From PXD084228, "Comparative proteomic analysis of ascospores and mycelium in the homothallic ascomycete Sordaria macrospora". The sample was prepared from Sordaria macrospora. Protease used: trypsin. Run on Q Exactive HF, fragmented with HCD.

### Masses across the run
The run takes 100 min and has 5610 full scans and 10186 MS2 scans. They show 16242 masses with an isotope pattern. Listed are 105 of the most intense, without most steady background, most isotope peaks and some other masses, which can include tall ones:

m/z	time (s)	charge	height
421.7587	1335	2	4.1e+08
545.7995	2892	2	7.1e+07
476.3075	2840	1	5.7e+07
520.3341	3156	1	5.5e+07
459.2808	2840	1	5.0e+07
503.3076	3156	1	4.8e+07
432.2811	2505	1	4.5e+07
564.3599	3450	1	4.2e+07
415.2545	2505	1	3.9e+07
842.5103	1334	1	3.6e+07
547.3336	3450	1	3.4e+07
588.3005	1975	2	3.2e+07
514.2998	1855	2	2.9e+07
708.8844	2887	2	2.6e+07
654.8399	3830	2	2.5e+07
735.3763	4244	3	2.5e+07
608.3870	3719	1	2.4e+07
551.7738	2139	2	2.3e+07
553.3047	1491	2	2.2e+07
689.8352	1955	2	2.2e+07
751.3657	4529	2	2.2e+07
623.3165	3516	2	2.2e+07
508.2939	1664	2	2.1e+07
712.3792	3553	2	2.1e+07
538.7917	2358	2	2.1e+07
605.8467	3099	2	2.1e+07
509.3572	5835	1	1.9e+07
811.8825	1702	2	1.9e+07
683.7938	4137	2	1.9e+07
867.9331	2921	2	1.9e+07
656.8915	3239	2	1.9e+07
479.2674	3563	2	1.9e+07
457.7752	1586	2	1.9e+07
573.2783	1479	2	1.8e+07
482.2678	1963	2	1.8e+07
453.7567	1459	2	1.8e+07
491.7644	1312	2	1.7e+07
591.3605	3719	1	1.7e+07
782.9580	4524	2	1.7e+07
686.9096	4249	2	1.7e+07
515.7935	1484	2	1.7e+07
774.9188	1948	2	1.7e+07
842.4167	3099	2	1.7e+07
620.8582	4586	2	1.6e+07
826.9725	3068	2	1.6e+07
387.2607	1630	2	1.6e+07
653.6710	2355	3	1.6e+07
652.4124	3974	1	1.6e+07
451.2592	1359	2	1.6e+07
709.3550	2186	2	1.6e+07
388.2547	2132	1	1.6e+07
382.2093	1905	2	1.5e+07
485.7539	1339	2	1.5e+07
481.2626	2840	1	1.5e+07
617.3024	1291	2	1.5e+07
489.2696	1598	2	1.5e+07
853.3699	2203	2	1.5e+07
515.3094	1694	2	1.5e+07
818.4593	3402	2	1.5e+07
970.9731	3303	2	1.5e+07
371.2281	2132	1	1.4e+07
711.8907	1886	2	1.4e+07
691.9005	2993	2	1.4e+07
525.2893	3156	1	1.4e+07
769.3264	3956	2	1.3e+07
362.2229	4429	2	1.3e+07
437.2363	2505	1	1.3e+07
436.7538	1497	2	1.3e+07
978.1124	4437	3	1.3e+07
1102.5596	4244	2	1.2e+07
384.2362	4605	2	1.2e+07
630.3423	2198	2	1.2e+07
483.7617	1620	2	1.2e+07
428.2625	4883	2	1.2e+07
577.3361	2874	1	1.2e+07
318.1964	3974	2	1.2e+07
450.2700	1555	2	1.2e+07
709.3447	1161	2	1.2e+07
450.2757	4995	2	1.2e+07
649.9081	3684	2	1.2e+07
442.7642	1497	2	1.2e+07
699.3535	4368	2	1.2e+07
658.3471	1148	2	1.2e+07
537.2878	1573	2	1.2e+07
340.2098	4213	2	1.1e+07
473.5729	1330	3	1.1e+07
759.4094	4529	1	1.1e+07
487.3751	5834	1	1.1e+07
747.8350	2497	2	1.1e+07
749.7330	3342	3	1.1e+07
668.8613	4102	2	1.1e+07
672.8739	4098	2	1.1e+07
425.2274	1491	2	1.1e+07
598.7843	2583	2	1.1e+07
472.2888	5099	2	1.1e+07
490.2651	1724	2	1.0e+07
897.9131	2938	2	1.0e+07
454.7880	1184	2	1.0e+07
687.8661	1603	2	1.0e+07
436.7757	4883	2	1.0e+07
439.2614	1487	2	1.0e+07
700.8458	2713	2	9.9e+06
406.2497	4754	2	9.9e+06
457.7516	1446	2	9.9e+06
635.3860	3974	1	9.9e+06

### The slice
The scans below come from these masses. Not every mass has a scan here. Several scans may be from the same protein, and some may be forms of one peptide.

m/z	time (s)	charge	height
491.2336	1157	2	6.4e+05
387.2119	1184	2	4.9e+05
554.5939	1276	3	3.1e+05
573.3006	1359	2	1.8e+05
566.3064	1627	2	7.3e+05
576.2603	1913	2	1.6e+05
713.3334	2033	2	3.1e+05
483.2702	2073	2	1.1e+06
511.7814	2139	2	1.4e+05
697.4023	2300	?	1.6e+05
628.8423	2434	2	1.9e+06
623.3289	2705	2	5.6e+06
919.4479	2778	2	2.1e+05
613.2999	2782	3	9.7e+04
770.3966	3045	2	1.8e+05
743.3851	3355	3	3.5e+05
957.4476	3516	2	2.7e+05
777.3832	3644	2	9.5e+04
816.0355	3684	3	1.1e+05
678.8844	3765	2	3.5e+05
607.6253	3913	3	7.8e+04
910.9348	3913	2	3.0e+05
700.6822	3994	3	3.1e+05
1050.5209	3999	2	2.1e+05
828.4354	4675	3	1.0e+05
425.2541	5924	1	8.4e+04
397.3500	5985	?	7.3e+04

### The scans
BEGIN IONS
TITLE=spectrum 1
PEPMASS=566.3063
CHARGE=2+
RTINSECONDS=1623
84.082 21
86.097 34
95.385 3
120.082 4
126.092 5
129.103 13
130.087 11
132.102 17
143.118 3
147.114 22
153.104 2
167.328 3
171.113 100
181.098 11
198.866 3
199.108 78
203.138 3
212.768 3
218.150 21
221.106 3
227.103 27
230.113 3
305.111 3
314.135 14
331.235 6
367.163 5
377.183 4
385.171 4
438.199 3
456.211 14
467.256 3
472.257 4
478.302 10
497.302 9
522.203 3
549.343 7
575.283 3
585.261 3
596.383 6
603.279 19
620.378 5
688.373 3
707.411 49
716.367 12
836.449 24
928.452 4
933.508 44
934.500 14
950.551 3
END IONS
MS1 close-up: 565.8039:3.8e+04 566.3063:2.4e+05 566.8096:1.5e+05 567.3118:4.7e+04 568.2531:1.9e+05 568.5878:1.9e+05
Candidates, best first: {"PTPESAAFLAK": 0.99}
From: NADH-ubiquinone oxidoreductase 12 kDa subunit (SMACR_02825, A0A8S8ZXR0)
Assigned peaks:
mz,ion
84.082,immonium K-NH3
86.097,immonium L/I
120.082,immonium F
129.103,y1-H2O
130.087,y1-NH3
147.114,y1
171.113,a2
181.098,b2-H2O
199.108,b2
218.150,y2
227.103,int. PE
230.113,int. SAA
314.135,int. PES
331.235,y3
377.183,int. SAAF
385.171,int. PESA
456.211,int. PESAA
467.256,y9 2+
478.302,y4
549.343,y5
603.279,int. PESAAF
620.378,y6
707.411,y7
836.449,y8
933.508,y9

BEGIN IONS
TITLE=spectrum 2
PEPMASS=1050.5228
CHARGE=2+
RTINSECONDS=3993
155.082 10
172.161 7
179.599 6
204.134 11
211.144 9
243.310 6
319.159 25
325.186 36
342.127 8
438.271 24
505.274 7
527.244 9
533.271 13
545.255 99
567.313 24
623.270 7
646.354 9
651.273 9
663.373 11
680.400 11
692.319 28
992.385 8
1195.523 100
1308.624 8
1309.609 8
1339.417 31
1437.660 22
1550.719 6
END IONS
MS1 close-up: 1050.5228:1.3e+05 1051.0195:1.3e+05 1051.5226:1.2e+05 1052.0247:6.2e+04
Candidates, best first: {"GPAPLNLEIPNYEFPEDGK": 0.99}
From: Cytochrome b-c1 complex subunit Rieske, mitochondrial (SMACR_04732, A0A8S8ZFT7)
Assigned peaks:
mz,ion
155.082,b2
204.134,y2
211.144,int. PL
319.159,y3
325.186,int. PLN
342.127,int. PED
438.271,int. PLNL
527.244,y5-H2O
533.271,b6-NH3
545.255,y5
567.313,int. PLNLE
646.354,b7-NH3
651.273,int. PNYEF
663.373,b7
680.400,int. PLNLEI
692.319,y6
1195.523,y10
1308.624,y11
1437.660,y12
1550.719,y13

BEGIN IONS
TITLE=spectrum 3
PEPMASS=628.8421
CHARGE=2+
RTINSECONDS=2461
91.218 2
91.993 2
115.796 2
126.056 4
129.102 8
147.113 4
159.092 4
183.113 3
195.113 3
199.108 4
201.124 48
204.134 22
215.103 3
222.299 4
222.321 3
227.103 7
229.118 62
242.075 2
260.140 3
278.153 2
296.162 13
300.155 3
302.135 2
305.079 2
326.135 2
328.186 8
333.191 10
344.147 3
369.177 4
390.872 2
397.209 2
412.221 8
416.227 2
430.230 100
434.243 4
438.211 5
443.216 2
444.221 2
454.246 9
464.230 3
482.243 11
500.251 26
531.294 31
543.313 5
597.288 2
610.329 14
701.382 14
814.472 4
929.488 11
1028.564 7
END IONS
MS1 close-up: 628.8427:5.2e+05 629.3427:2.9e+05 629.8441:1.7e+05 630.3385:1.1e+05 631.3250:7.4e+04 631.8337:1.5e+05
Candidates, best first: {"VEVDLASIPEGK": 0.99}
From: Cytochrome b-c1 complex subunit Rieske, mitochondrial (SMACR_04732, A0A8S8ZFT7)
Assigned peaks:
mz,ion
129.102,y1-H2O
147.113,y1
199.108,int. PE-CO
201.124,a2
204.134,y2
215.103,int. VD
227.103,int. PE
229.118,b2
300.155,int. DLA
326.135,int. EVD-H2O
328.186,b3
344.147,int. EVD
397.209,int. IPEG
412.221,y4-H2O
430.230,y4
443.216,b4
543.313,y5
701.382,y7
814.472,y8
929.488,y9
1028.564,y10

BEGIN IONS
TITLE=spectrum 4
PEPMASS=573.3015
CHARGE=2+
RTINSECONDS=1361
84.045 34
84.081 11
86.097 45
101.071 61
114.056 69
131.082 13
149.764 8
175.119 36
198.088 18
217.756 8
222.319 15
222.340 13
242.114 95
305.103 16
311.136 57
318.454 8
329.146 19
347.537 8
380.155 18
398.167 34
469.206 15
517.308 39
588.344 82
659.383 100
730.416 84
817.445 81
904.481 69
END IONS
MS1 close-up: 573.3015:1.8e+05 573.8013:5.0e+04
Candidates, best first: {"(ac)-AQSSAAATQLR": 0.99}
From: Ubiquitin-conjugating enzyme E2 2 (SMACR_00799, A0A8S8ZYS3)
Assigned peaks:
mz,ion
84.045,immonium Q-NH3
86.097,immonium L/I
101.071,immonium Q
114.056,b1
175.119,y1
242.114,b2
311.136,b3-H2O
329.146,b3
398.167,b4-H2O
469.206,b5-H2O
517.308,y4
588.344,y5
659.383,y6
730.416,y7
817.445,y8
904.481,y9

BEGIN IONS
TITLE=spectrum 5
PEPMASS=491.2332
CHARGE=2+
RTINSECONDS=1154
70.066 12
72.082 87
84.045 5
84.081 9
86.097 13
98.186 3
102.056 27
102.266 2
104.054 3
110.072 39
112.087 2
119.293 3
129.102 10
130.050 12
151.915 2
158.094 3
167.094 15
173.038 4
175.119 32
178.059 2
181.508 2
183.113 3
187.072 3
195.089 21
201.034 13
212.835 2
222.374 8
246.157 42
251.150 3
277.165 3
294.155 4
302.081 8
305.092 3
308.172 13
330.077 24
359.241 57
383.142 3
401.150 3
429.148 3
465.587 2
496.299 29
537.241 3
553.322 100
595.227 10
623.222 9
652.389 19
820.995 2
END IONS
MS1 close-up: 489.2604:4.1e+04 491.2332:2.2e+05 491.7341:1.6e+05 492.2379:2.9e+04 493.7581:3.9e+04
Candidates, best first: {"C(pyrocam)GEVGHIAR": 0.75, "none of these": 0.25}
From: CCHC-type domain-containing protein (SMACR_05554, A0A8S8ZZ80), if the peptide is right
Assigned peaks:
mz,ion
72.082,immonium V
84.045,immonium E-H2O
86.097,immonium L/I
102.056,immonium E
110.072,immonium H
112.087,immonium R-NH3
158.094,y1-NH3
167.094,int. GH-CO
173.038,a2
175.119,y1
187.072,int. GE
195.089,int. GH
201.034,b2
246.157,y2
251.150,int. HI
277.165,y5 2+
294.155,int. VGH
302.081,a3
308.172,int. GHI
330.077,b3
359.241,y3
401.150,a4
429.148,b4
496.299,y4
553.322,y5
595.227,a6
623.222,b6
652.389,y6

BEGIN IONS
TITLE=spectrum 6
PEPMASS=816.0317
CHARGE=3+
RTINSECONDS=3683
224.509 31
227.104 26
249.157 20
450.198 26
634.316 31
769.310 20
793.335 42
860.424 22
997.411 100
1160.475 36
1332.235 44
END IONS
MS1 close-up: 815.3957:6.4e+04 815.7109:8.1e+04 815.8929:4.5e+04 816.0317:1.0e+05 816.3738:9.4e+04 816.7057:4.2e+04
Candidates, best first: {"QSYAIGGSGSTYIYGFC(cam)DANWK selected as M+1": 0.60, "none of these": 0.40}
From: Proteasome subunit beta (SMACR_08650, A0A8S8ZKE0), if the peptide is right
Assigned peaks:
mz,ion
450.198,b4
793.335,y6
997.411,y8
1160.475,y9

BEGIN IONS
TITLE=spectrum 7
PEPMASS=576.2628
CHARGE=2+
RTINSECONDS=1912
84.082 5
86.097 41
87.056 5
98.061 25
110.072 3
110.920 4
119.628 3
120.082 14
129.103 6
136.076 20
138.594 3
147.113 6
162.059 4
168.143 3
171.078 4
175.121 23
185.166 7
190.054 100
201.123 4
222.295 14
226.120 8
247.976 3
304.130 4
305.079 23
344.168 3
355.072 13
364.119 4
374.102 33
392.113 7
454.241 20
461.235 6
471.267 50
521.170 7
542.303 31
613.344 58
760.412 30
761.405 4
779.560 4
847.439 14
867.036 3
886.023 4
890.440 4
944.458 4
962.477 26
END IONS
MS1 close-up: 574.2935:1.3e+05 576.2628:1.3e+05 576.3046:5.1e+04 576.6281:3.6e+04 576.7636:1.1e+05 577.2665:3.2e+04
Candidates, best first: {"(ac)-M(ox)DSFAAPQAR": 0.99}
From: CCHC-type domain-containing protein (SMACR_05554, A0A8S8ZZ80)
Assigned peaks:
mz,ion
120.082,immonium F
162.059,a1
175.121,y1
190.054,b1
226.120,int. PQ
305.079,b2
364.119,a3
374.102,b3-H2O
392.113,b3
454.241,y4-NH3
471.267,y4
521.170,b4-H2O
542.303,y5
613.344,y6
760.412,y7
847.439,y8
944.458,y9-H2O
962.477,y9

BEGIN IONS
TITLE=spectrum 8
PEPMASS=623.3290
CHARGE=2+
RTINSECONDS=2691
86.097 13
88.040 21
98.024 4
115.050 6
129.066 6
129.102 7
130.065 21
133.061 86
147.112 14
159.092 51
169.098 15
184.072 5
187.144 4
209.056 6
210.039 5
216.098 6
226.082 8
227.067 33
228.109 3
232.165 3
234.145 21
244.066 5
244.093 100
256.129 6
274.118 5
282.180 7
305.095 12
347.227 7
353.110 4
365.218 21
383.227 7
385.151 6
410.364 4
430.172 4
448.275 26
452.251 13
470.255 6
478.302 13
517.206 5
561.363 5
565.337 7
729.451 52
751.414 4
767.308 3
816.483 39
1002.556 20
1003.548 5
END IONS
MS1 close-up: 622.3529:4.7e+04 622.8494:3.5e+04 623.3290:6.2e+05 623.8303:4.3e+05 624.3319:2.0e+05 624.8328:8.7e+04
Candidates, best first: {"DQWSPALTISK": 0.99}
From: Ubiquitin-conjugating enzyme E2-16 kDa (SMACR_08740, A0A8S8ZYI9)
Assigned peaks:
mz,ion
86.097,immonium L/I
88.040,a1
129.102,y1-H2O
147.112,y1
159.092,immonium W
169.098,int. PA
216.098,a2
226.082,b2-H2O
227.067,b2-NH3
234.145,y2
244.093,b2
256.129,int. SPA
274.118,int. WS
282.180,int. PAL
347.227,y3
383.227,int. PALT
430.172,b3
448.275,y4
517.206,b4
561.363,y5
729.451,y7
816.483,y8
1002.556,y9

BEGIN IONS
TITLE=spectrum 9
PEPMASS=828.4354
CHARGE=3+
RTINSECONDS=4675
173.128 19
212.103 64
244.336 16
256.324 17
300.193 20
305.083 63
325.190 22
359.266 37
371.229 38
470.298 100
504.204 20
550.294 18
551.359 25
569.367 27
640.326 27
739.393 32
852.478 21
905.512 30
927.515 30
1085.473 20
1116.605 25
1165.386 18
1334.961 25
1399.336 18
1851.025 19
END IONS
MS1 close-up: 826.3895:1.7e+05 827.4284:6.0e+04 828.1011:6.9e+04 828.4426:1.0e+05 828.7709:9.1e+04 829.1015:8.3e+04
Candidates, best first: {"GPAPLNLEIPNYEFPEDGKLVIG selected as M+1": 0.60, "none of these": 0.40}
From: Cytochrome b-c1 complex subunit Rieske, mitochondrial (SMACR_04732, A0A8S8ZFT7), if the peptide is right
Assigned peaks:
mz,ion
550.294,b6
569.367,y6-NH3
905.512,b9
927.515,y9
1116.605,b11

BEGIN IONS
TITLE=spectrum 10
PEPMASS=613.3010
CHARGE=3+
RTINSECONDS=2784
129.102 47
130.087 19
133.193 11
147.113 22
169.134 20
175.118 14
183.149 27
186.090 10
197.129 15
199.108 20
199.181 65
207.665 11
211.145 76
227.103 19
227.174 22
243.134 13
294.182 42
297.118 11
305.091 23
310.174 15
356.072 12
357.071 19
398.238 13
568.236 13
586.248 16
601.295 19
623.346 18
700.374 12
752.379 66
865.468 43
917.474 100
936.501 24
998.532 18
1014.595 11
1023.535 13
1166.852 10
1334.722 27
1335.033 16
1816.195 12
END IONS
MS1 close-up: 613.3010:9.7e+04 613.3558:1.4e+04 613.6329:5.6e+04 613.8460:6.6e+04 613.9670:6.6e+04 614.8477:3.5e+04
Candidates, best first: {"QGSSPEQTSALEESLFK": 0.99}
From: GOLD domain-containing protein (SMACR_02646, A0A8S9A4K4)
Assigned peaks:
mz,ion
129.102,y1-H2O
130.087,y1-NH3
147.113,y1
186.090,b2
294.182,y2
568.236,b6-H2O
586.248,b6
623.346,y5
752.379,y6
865.468,y7
936.501,y8
1023.535,y9

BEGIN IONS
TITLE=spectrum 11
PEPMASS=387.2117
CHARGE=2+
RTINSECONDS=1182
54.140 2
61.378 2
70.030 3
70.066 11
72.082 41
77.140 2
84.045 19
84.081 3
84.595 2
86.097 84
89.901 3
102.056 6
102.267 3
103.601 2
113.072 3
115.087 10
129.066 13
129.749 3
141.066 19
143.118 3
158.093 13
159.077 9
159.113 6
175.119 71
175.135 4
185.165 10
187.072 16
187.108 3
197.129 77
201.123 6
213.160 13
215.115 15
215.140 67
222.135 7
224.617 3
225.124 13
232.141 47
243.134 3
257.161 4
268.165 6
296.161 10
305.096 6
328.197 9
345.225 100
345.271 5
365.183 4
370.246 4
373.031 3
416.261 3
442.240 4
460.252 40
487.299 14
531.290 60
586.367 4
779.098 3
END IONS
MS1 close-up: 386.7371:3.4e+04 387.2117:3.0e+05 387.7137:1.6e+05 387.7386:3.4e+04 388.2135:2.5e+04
Candidates, best first: {"ELADLGR": 0.99}
From: Ubiquitin-conjugating enzyme E2-16 kDa (SMACR_08740, A0A8S8ZYI9)
Assigned peaks:
mz,ion
84.045,immonium E-H2O
86.097,immonium L/I
102.056,a1
158.093,y1-NH3
159.077,int. AD-CO
175.119,y1
187.072,int. AD
215.115,y2-NH3
215.140,a2
225.124,b2-H2O
232.141,y2
243.134,b2
296.161,b3-H2O
328.197,y3-NH3
345.225,y3
442.240,y4-H2O
460.252,y4
531.290,y5

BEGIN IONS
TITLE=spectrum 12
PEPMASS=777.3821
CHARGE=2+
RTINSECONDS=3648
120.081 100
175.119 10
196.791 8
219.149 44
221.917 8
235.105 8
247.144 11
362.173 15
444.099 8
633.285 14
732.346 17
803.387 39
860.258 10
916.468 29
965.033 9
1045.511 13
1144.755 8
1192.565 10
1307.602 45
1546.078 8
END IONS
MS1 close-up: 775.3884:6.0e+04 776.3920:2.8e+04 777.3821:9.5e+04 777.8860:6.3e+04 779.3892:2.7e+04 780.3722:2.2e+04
Candidates, best first: {"FVDFELAVEEEAR": 0.99}
From: GOLD domain-containing protein (SMACR_02646, A0A8S9A4K4)
Assigned peaks:
mz,ion
120.081,immonium F
175.119,y1
219.149,a2
247.144,b2
362.173,b3
633.285,y5
732.346,y6
803.387,y7
916.468,y8
1045.511,y9
1192.565,y10
1307.602,y11

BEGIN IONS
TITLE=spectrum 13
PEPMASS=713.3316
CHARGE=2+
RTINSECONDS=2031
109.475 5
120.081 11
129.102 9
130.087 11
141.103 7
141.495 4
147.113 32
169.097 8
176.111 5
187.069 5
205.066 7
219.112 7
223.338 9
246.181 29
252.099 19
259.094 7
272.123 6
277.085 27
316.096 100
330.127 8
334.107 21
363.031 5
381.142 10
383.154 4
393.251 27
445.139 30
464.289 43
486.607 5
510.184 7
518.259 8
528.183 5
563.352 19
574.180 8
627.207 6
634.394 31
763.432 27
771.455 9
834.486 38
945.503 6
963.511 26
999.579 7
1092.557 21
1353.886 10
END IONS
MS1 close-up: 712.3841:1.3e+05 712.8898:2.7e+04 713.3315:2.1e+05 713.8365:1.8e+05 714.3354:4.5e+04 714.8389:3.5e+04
Candidates, best first: {"EGM(ox)EEAEAVAFVK": 0.99}
From: Proteasome subunit beta (SMACR_08650, A0A8S8ZKE0)
Assigned peaks:
mz,ion
120.081,immonium F
129.102,y1-H2O
130.087,y1-NH3
147.113,y1
187.069,b2
205.066,int. GM(ox)
219.112,int. AF
246.181,y2
259.094,int. EE
272.123,int. AEA
277.085,int. M(ox)E
316.096,b3-H2O
330.127,int. EEA
334.107,b3
393.251,y3
445.139,b4-H2O
464.289,y4
563.352,y5
574.180,b5-H2O
634.394,y6
763.432,y7
834.486,y8
945.503,y9-H2O
963.511,y9
1092.557,y10

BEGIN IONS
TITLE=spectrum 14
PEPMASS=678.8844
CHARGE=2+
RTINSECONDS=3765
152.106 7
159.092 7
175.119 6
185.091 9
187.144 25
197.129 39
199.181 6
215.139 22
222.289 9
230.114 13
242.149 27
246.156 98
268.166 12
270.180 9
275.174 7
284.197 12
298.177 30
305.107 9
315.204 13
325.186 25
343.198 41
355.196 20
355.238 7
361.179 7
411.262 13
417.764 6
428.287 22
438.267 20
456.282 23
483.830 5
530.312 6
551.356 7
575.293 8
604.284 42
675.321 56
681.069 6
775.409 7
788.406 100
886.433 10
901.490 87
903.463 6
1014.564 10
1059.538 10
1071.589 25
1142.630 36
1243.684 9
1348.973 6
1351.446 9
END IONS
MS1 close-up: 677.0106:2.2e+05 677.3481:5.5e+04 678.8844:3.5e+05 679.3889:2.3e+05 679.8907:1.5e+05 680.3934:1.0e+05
Candidates, best first: {"LTAGLIIAGWDAR": 0.99}
From: Proteasome subunit beta (SMACR_08650, A0A8S8ZKE0)
Assigned peaks:
mz,ion
159.092,immonium W
175.119,y1
187.144,a2
197.129,b2-H2O
215.139,b2
230.114,int. TAG
242.149,int. AGL
246.156,y2
268.166,b3-H2O
284.197,int. GLI
315.204,a4
325.186,b4-H2O
343.198,b4
361.179,y3
428.287,a5
438.267,b5-H2O
456.282,b5
551.356,b6-H2O
604.284,y5
675.321,y6
788.406,y7
901.490,y8
1014.564,y9
1071.589,y10
1142.630,y11
1243.684,y12

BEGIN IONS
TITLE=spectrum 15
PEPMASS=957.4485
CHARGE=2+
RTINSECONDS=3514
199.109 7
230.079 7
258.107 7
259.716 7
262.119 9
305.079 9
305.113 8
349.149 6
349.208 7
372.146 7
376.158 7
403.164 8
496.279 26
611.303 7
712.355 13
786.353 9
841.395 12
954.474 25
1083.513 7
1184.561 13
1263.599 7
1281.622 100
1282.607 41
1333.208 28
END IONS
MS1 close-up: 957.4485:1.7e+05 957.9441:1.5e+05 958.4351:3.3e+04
Candidates, best first: {"AADGGFNPTELETDFTTK": 0.99}
From: DUF7871 domain-containing protein (SMACR_00721, A0A8S9A3T3)
Assigned peaks:
mz,ion
199.109,int. PT
230.079,int. DGG
258.107,b3
262.119,int. FN
349.208,y3
372.146,b5
496.279,y4
611.303,y5
712.355,y6
841.395,y7
954.474,y8
1083.513,y9
1184.561,y10
1263.599,y11-H2O
1281.622,y11

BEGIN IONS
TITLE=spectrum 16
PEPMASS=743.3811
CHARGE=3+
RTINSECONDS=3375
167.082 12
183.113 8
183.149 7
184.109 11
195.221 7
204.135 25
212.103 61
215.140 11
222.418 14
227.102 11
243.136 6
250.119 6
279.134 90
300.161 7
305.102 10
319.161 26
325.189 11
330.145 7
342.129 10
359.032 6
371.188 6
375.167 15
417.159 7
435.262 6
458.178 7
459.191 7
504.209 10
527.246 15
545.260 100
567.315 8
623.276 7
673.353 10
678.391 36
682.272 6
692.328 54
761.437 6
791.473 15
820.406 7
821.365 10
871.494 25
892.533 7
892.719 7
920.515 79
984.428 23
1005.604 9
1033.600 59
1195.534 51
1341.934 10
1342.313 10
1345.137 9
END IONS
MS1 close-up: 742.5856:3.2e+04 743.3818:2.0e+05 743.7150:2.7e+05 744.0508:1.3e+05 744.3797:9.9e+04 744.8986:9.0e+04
Relative to scan 2, this peptide measures about 128.09 Da heavier. Recurring here: scan 2's y2, y3, y5, y6 and y10. Shifted by that mass: scan 2's b7 to 791.473 (b8 here).
Candidates, best first: {"KGPAPLNLEIPNYEFPEDGK": 0.99}
From: Cytochrome b-c1 complex subunit Rieske, mitochondrial (SMACR_04732, A0A8S8ZFT7)
Assigned peaks:
mz,ion
184.109,int. PN-CO
204.135,y2
212.103,int. PN
227.102,int. PE
319.161,y3
325.189,int. PLN
342.129,int. PED
375.167,int. PNY
504.209,int. PNYE
527.246,y5-H2O
545.260,y5
567.315,int. PLNLE
678.391,b7
692.328,y6
791.473,b8
821.365,y7
920.515,b9
984.428,y8
1005.604,a10
1033.600,b10
1195.534,y10

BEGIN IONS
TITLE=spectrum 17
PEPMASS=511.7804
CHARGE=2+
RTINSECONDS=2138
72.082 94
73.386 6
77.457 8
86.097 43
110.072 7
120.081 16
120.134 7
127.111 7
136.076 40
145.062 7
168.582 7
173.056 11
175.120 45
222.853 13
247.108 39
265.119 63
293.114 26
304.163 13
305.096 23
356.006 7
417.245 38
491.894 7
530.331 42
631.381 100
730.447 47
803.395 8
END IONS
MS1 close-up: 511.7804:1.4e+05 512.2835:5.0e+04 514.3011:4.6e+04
Candidates, best first: {"EYVTLLER": 0.99}
From: FMC1 protein family (SMACR_00667, A0A8S9A015)
Assigned peaks:
mz,ion
72.082,immonium V
86.097,immonium L/I
136.076,immonium Y
175.120,y1
265.119,a2
293.114,b2
304.163,y2
417.245,y3
530.331,y4
631.381,y5
730.447,y6

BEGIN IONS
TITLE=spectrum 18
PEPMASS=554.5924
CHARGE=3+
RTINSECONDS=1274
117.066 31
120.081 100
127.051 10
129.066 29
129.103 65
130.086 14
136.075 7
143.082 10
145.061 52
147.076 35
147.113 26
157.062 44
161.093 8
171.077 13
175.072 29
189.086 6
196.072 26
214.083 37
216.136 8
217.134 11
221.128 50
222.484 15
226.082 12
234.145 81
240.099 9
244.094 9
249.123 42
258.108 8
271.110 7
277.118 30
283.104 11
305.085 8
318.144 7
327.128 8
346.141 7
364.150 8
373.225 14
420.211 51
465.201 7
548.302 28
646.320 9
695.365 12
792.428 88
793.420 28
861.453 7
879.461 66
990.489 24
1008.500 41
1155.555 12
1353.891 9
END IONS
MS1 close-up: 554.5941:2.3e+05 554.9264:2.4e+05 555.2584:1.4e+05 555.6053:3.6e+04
Candidates, best first: {"GSSSSTFESPFKGESK": 0.99}
From: Cytochrome b-c1 complex subunit Rieske, mitochondrial (SMACR_04732, A0A8S8ZFT7)
Assigned peaks:
mz,ion
117.066,a2
120.081,immonium F
127.051,b2-H2O
129.103,y1-H2O
130.086,y1-NH3
145.061,b2
147.076,int. SS-CO
147.113,y1
157.062,int. SS-H2O
161.093,int. ST-CO
171.077,int. ST-H2O
175.072,int. SS
189.086,int. ST
214.083,b3-H2O
216.136,y2-H2O
221.128,int. TF-CO
234.145,y2
249.123,int. TF
277.118,int. FE
346.141,int. FES-H2O
364.150,int. FES
373.225,int. PFK
420.211,y4
465.201,int. STFE
548.302,y5
646.320,int. PFKGES
695.365,y6
792.428,y7
861.453,y8-H2O
879.461,y8
990.489,y9-H2O
1008.500,y9
1155.555,y10

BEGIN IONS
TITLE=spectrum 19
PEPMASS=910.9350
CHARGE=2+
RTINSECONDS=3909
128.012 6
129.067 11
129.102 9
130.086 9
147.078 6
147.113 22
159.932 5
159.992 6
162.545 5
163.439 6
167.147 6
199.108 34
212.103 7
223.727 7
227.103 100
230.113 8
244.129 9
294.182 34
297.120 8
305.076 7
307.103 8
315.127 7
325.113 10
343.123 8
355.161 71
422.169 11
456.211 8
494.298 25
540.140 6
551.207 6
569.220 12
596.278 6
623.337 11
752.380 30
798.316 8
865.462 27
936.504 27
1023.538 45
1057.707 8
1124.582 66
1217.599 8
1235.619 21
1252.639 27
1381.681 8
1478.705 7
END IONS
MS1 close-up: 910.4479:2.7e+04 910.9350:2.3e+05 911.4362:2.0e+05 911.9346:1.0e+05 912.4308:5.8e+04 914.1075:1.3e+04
Compared with scan 10, the neutral mass is about 17.03 Da lighter. The peaks in common include that scan's y1, y2, y5, y6, y7, y8 and y9. Shifted by that mass: that scan's b6 to 569.220.
Candidates, best first: {"(pyro)-QGSSPEQTSALEESLFK": 0.99}
From: GOLD domain-containing protein (SMACR_02646, A0A8S9A4K4)
Assigned peaks:
mz,ion
129.102,y1-H2O
130.086,y1-NH3
147.113,y1
199.108,int. PE-CO
212.103,int. QT-H2O
227.103,int. PE
230.113,int. QT
294.182,y2
315.127,a4
325.113,b4-H2O
343.123,b4
355.161,int. PEQ
422.169,b5-H2O
456.211,int. PEQT
494.298,y4
551.207,b6-H2O
569.220,b6
623.337,y5
752.380,y6
798.316,b8
865.462,y7
936.504,y8
1023.538,y9
1124.582,y10
1235.619,y11-NH3
1252.639,y11
1381.681,y12

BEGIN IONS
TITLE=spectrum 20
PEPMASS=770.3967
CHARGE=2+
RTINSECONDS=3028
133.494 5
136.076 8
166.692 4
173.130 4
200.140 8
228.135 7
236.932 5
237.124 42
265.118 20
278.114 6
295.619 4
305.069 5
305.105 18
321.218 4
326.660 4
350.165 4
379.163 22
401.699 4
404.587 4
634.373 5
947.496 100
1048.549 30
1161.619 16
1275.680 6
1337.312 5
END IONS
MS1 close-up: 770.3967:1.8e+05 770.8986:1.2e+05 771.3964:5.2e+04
Candidates, best first: {"TYNLTPSEFAQLR": 0.90}
From: CMP/dCMP-type deaminase domain-containing protein (SMACR_12837, A0A8S8ZZ39)
Assigned peaks:
mz,ion
136.076,immonium Y
200.140,int. NL-CO
228.135,int. NL
237.124,a2
265.118,b2
278.114,int. YN
379.163,b3
634.373,y5
947.496,y8
1048.549,y9
1161.619,y10
1275.680,y11

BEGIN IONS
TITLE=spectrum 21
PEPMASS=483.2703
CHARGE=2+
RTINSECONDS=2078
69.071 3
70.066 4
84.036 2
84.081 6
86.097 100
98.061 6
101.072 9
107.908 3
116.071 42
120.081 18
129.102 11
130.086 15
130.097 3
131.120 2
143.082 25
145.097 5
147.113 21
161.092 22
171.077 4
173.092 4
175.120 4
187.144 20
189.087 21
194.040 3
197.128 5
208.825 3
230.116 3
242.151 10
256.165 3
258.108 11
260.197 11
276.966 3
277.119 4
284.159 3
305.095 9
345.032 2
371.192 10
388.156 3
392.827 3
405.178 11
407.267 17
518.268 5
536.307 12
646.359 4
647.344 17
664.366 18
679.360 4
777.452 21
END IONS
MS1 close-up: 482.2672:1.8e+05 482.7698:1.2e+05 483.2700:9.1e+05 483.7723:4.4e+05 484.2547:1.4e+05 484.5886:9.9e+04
Candidates, best first: {"STIQEFLK": 0.99}
From: Cytochrome b-c1 complex subunit Rieske, mitochondrial (SMACR_04732, A0A8S8ZFT7)
Assigned peaks:
mz,ion
84.081,immonium K-NH3
86.097,immonium L/I
101.072,immonium Q
120.081,immonium F
129.102,y1-H2O
130.086,y1-NH3
147.113,y1
161.092,a2
171.077,b2-H2O
189.087,b2
230.116,int. QE-CO
242.151,int. IQ
258.108,int. QE
260.197,y2
277.119,int. EF
284.159,b3-H2O
371.192,int. IQE
405.178,int. QEF
407.267,y3
536.307,y4
646.359,y5-H2O
647.344,y5-NH3
664.366,y5
777.452,y6

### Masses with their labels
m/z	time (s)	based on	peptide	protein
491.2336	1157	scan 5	C(pyrocam)GEVGHIAR (uncertain)	CCHC-type domain-containing protein (A0A8S8ZZ80), if the peptide is right
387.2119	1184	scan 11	ELADLGR	Ubiquitin-conjugating enzyme E2-16 kDa (A0A8S8ZYI9)
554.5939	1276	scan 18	GSSSSTFESPFKGESK	Cytochrome b-c1 complex subunit Rieske, mitochondrial (A0A8S8ZFT7)
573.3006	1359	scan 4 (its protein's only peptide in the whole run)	(ac)-AQSSAAATQLR	Ubiquitin-conjugating enzyme E2 2 (A0A8S8ZYS3) (rests on one peptide)
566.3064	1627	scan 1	PTPESAAFLAK	NADH-ubiquinone oxidoreductase 12 kDa subunit (A0A8S8ZXR0)
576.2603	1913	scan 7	(ac)-M(ox)DSFAAPQAR	CCHC-type domain-containing protein (A0A8S8ZZ80)
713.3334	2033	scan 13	EGM(ox)EEAEAVAFVK	Proteasome subunit beta (A0A8S8ZKE0)
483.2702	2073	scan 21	STIQEFLK	Cytochrome b-c1 complex subunit Rieske, mitochondrial (A0A8S8ZFT7)
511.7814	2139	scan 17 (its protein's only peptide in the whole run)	EYVTLLER	FMC1 protein family (A0A8S9A015) (rests on one peptide)
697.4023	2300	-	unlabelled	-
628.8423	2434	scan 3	VEVDLASIPEGK	Cytochrome b-c1 complex subunit Rieske, mitochondrial (A0A8S8ZFT7)
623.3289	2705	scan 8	DQWSPALTISK	Ubiquitin-conjugating enzyme E2-16 kDa (A0A8S8ZYI9)
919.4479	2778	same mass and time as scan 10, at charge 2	QGSSPEQTSALEESLFK	GOLD domain-containing protein (A0A8S9A4K4)
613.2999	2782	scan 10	QGSSPEQTSALEESLFK	GOLD domain-containing protein (A0A8S9A4K4)
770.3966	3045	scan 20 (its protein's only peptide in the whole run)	TYNLTPSEFAQLR	CMP/dCMP-type deaminase domain-containing protein (A0A8S8ZZ39) (rests on one peptide)
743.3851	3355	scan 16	KGPAPLNLEIPNYEFPEDGK	Cytochrome b-c1 complex subunit Rieske, mitochondrial (A0A8S8ZFT7)
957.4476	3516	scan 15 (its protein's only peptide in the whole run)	AADGGFNPTELETDFTTK	DUF7871 domain-containing protein (A0A8S9A3T3) (rests on one peptide)
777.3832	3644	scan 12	FVDFELAVEEEAR	GOLD domain-containing protein (A0A8S9A4K4)
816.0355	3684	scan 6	QSYAIGGSGSTYIYGFC(cam)DANWK selected as M+1 (uncertain)	Proteasome subunit beta (A0A8S8ZKE0), if the peptide is right
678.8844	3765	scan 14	LTAGLIIAGWDAR	Proteasome subunit beta (A0A8S8ZKE0)
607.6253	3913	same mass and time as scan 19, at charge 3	(pyro)-QGSSPEQTSALEESLFK	GOLD domain-containing protein (A0A8S9A4K4)
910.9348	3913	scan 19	(pyro)-QGSSPEQTSALEESLFK	GOLD domain-containing protein (A0A8S9A4K4)
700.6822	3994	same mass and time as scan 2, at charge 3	GPAPLNLEIPNYEFPEDGK	Cytochrome b-c1 complex subunit Rieske, mitochondrial (A0A8S8ZFT7)
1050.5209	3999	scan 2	GPAPLNLEIPNYEFPEDGK	Cytochrome b-c1 complex subunit Rieske, mitochondrial (A0A8S8ZFT7)
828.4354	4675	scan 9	GPAPLNLEIPNYEFPEDGKLVIG selected as M+1 (uncertain)	Cytochrome b-c1 complex subunit Rieske, mitochondrial (A0A8S8ZFT7), if the peptide is right
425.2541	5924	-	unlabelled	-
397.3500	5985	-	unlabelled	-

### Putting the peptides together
- Scans 2, 3, 16, 18 and 21: 5 peptides of Cytochrome b-c1 complex subunit Rieske, mitochondrial (SMACR_04732, A0A8S8ZFT7). These scans cover residues 114-129, 169-176, 190-201 and 289-308 of its 312 residues. Scan 9 may belong here too.
- Scans 8 and 11: 2 peptides of Ubiquitin-conjugating enzyme E2-16 kDa (SMACR_08740, A0A8S8ZYI9). These scans cover residues 9-15 and 91-101 of its 147 residues.
- Scans 10, 12 and 19: 2 peptides of GOLD domain-containing protein (SMACR_02646, A0A8S9A4K4). These scans cover residues 107-119 and 126-142 of its 209 residues.
- Scans 13 and 14: 2 peptides of Proteasome subunit beta (SMACR_08650, A0A8S8ZKE0). These scans cover residues 123-135 and 174-186 of its 229 residues. Scan 6 may belong here too.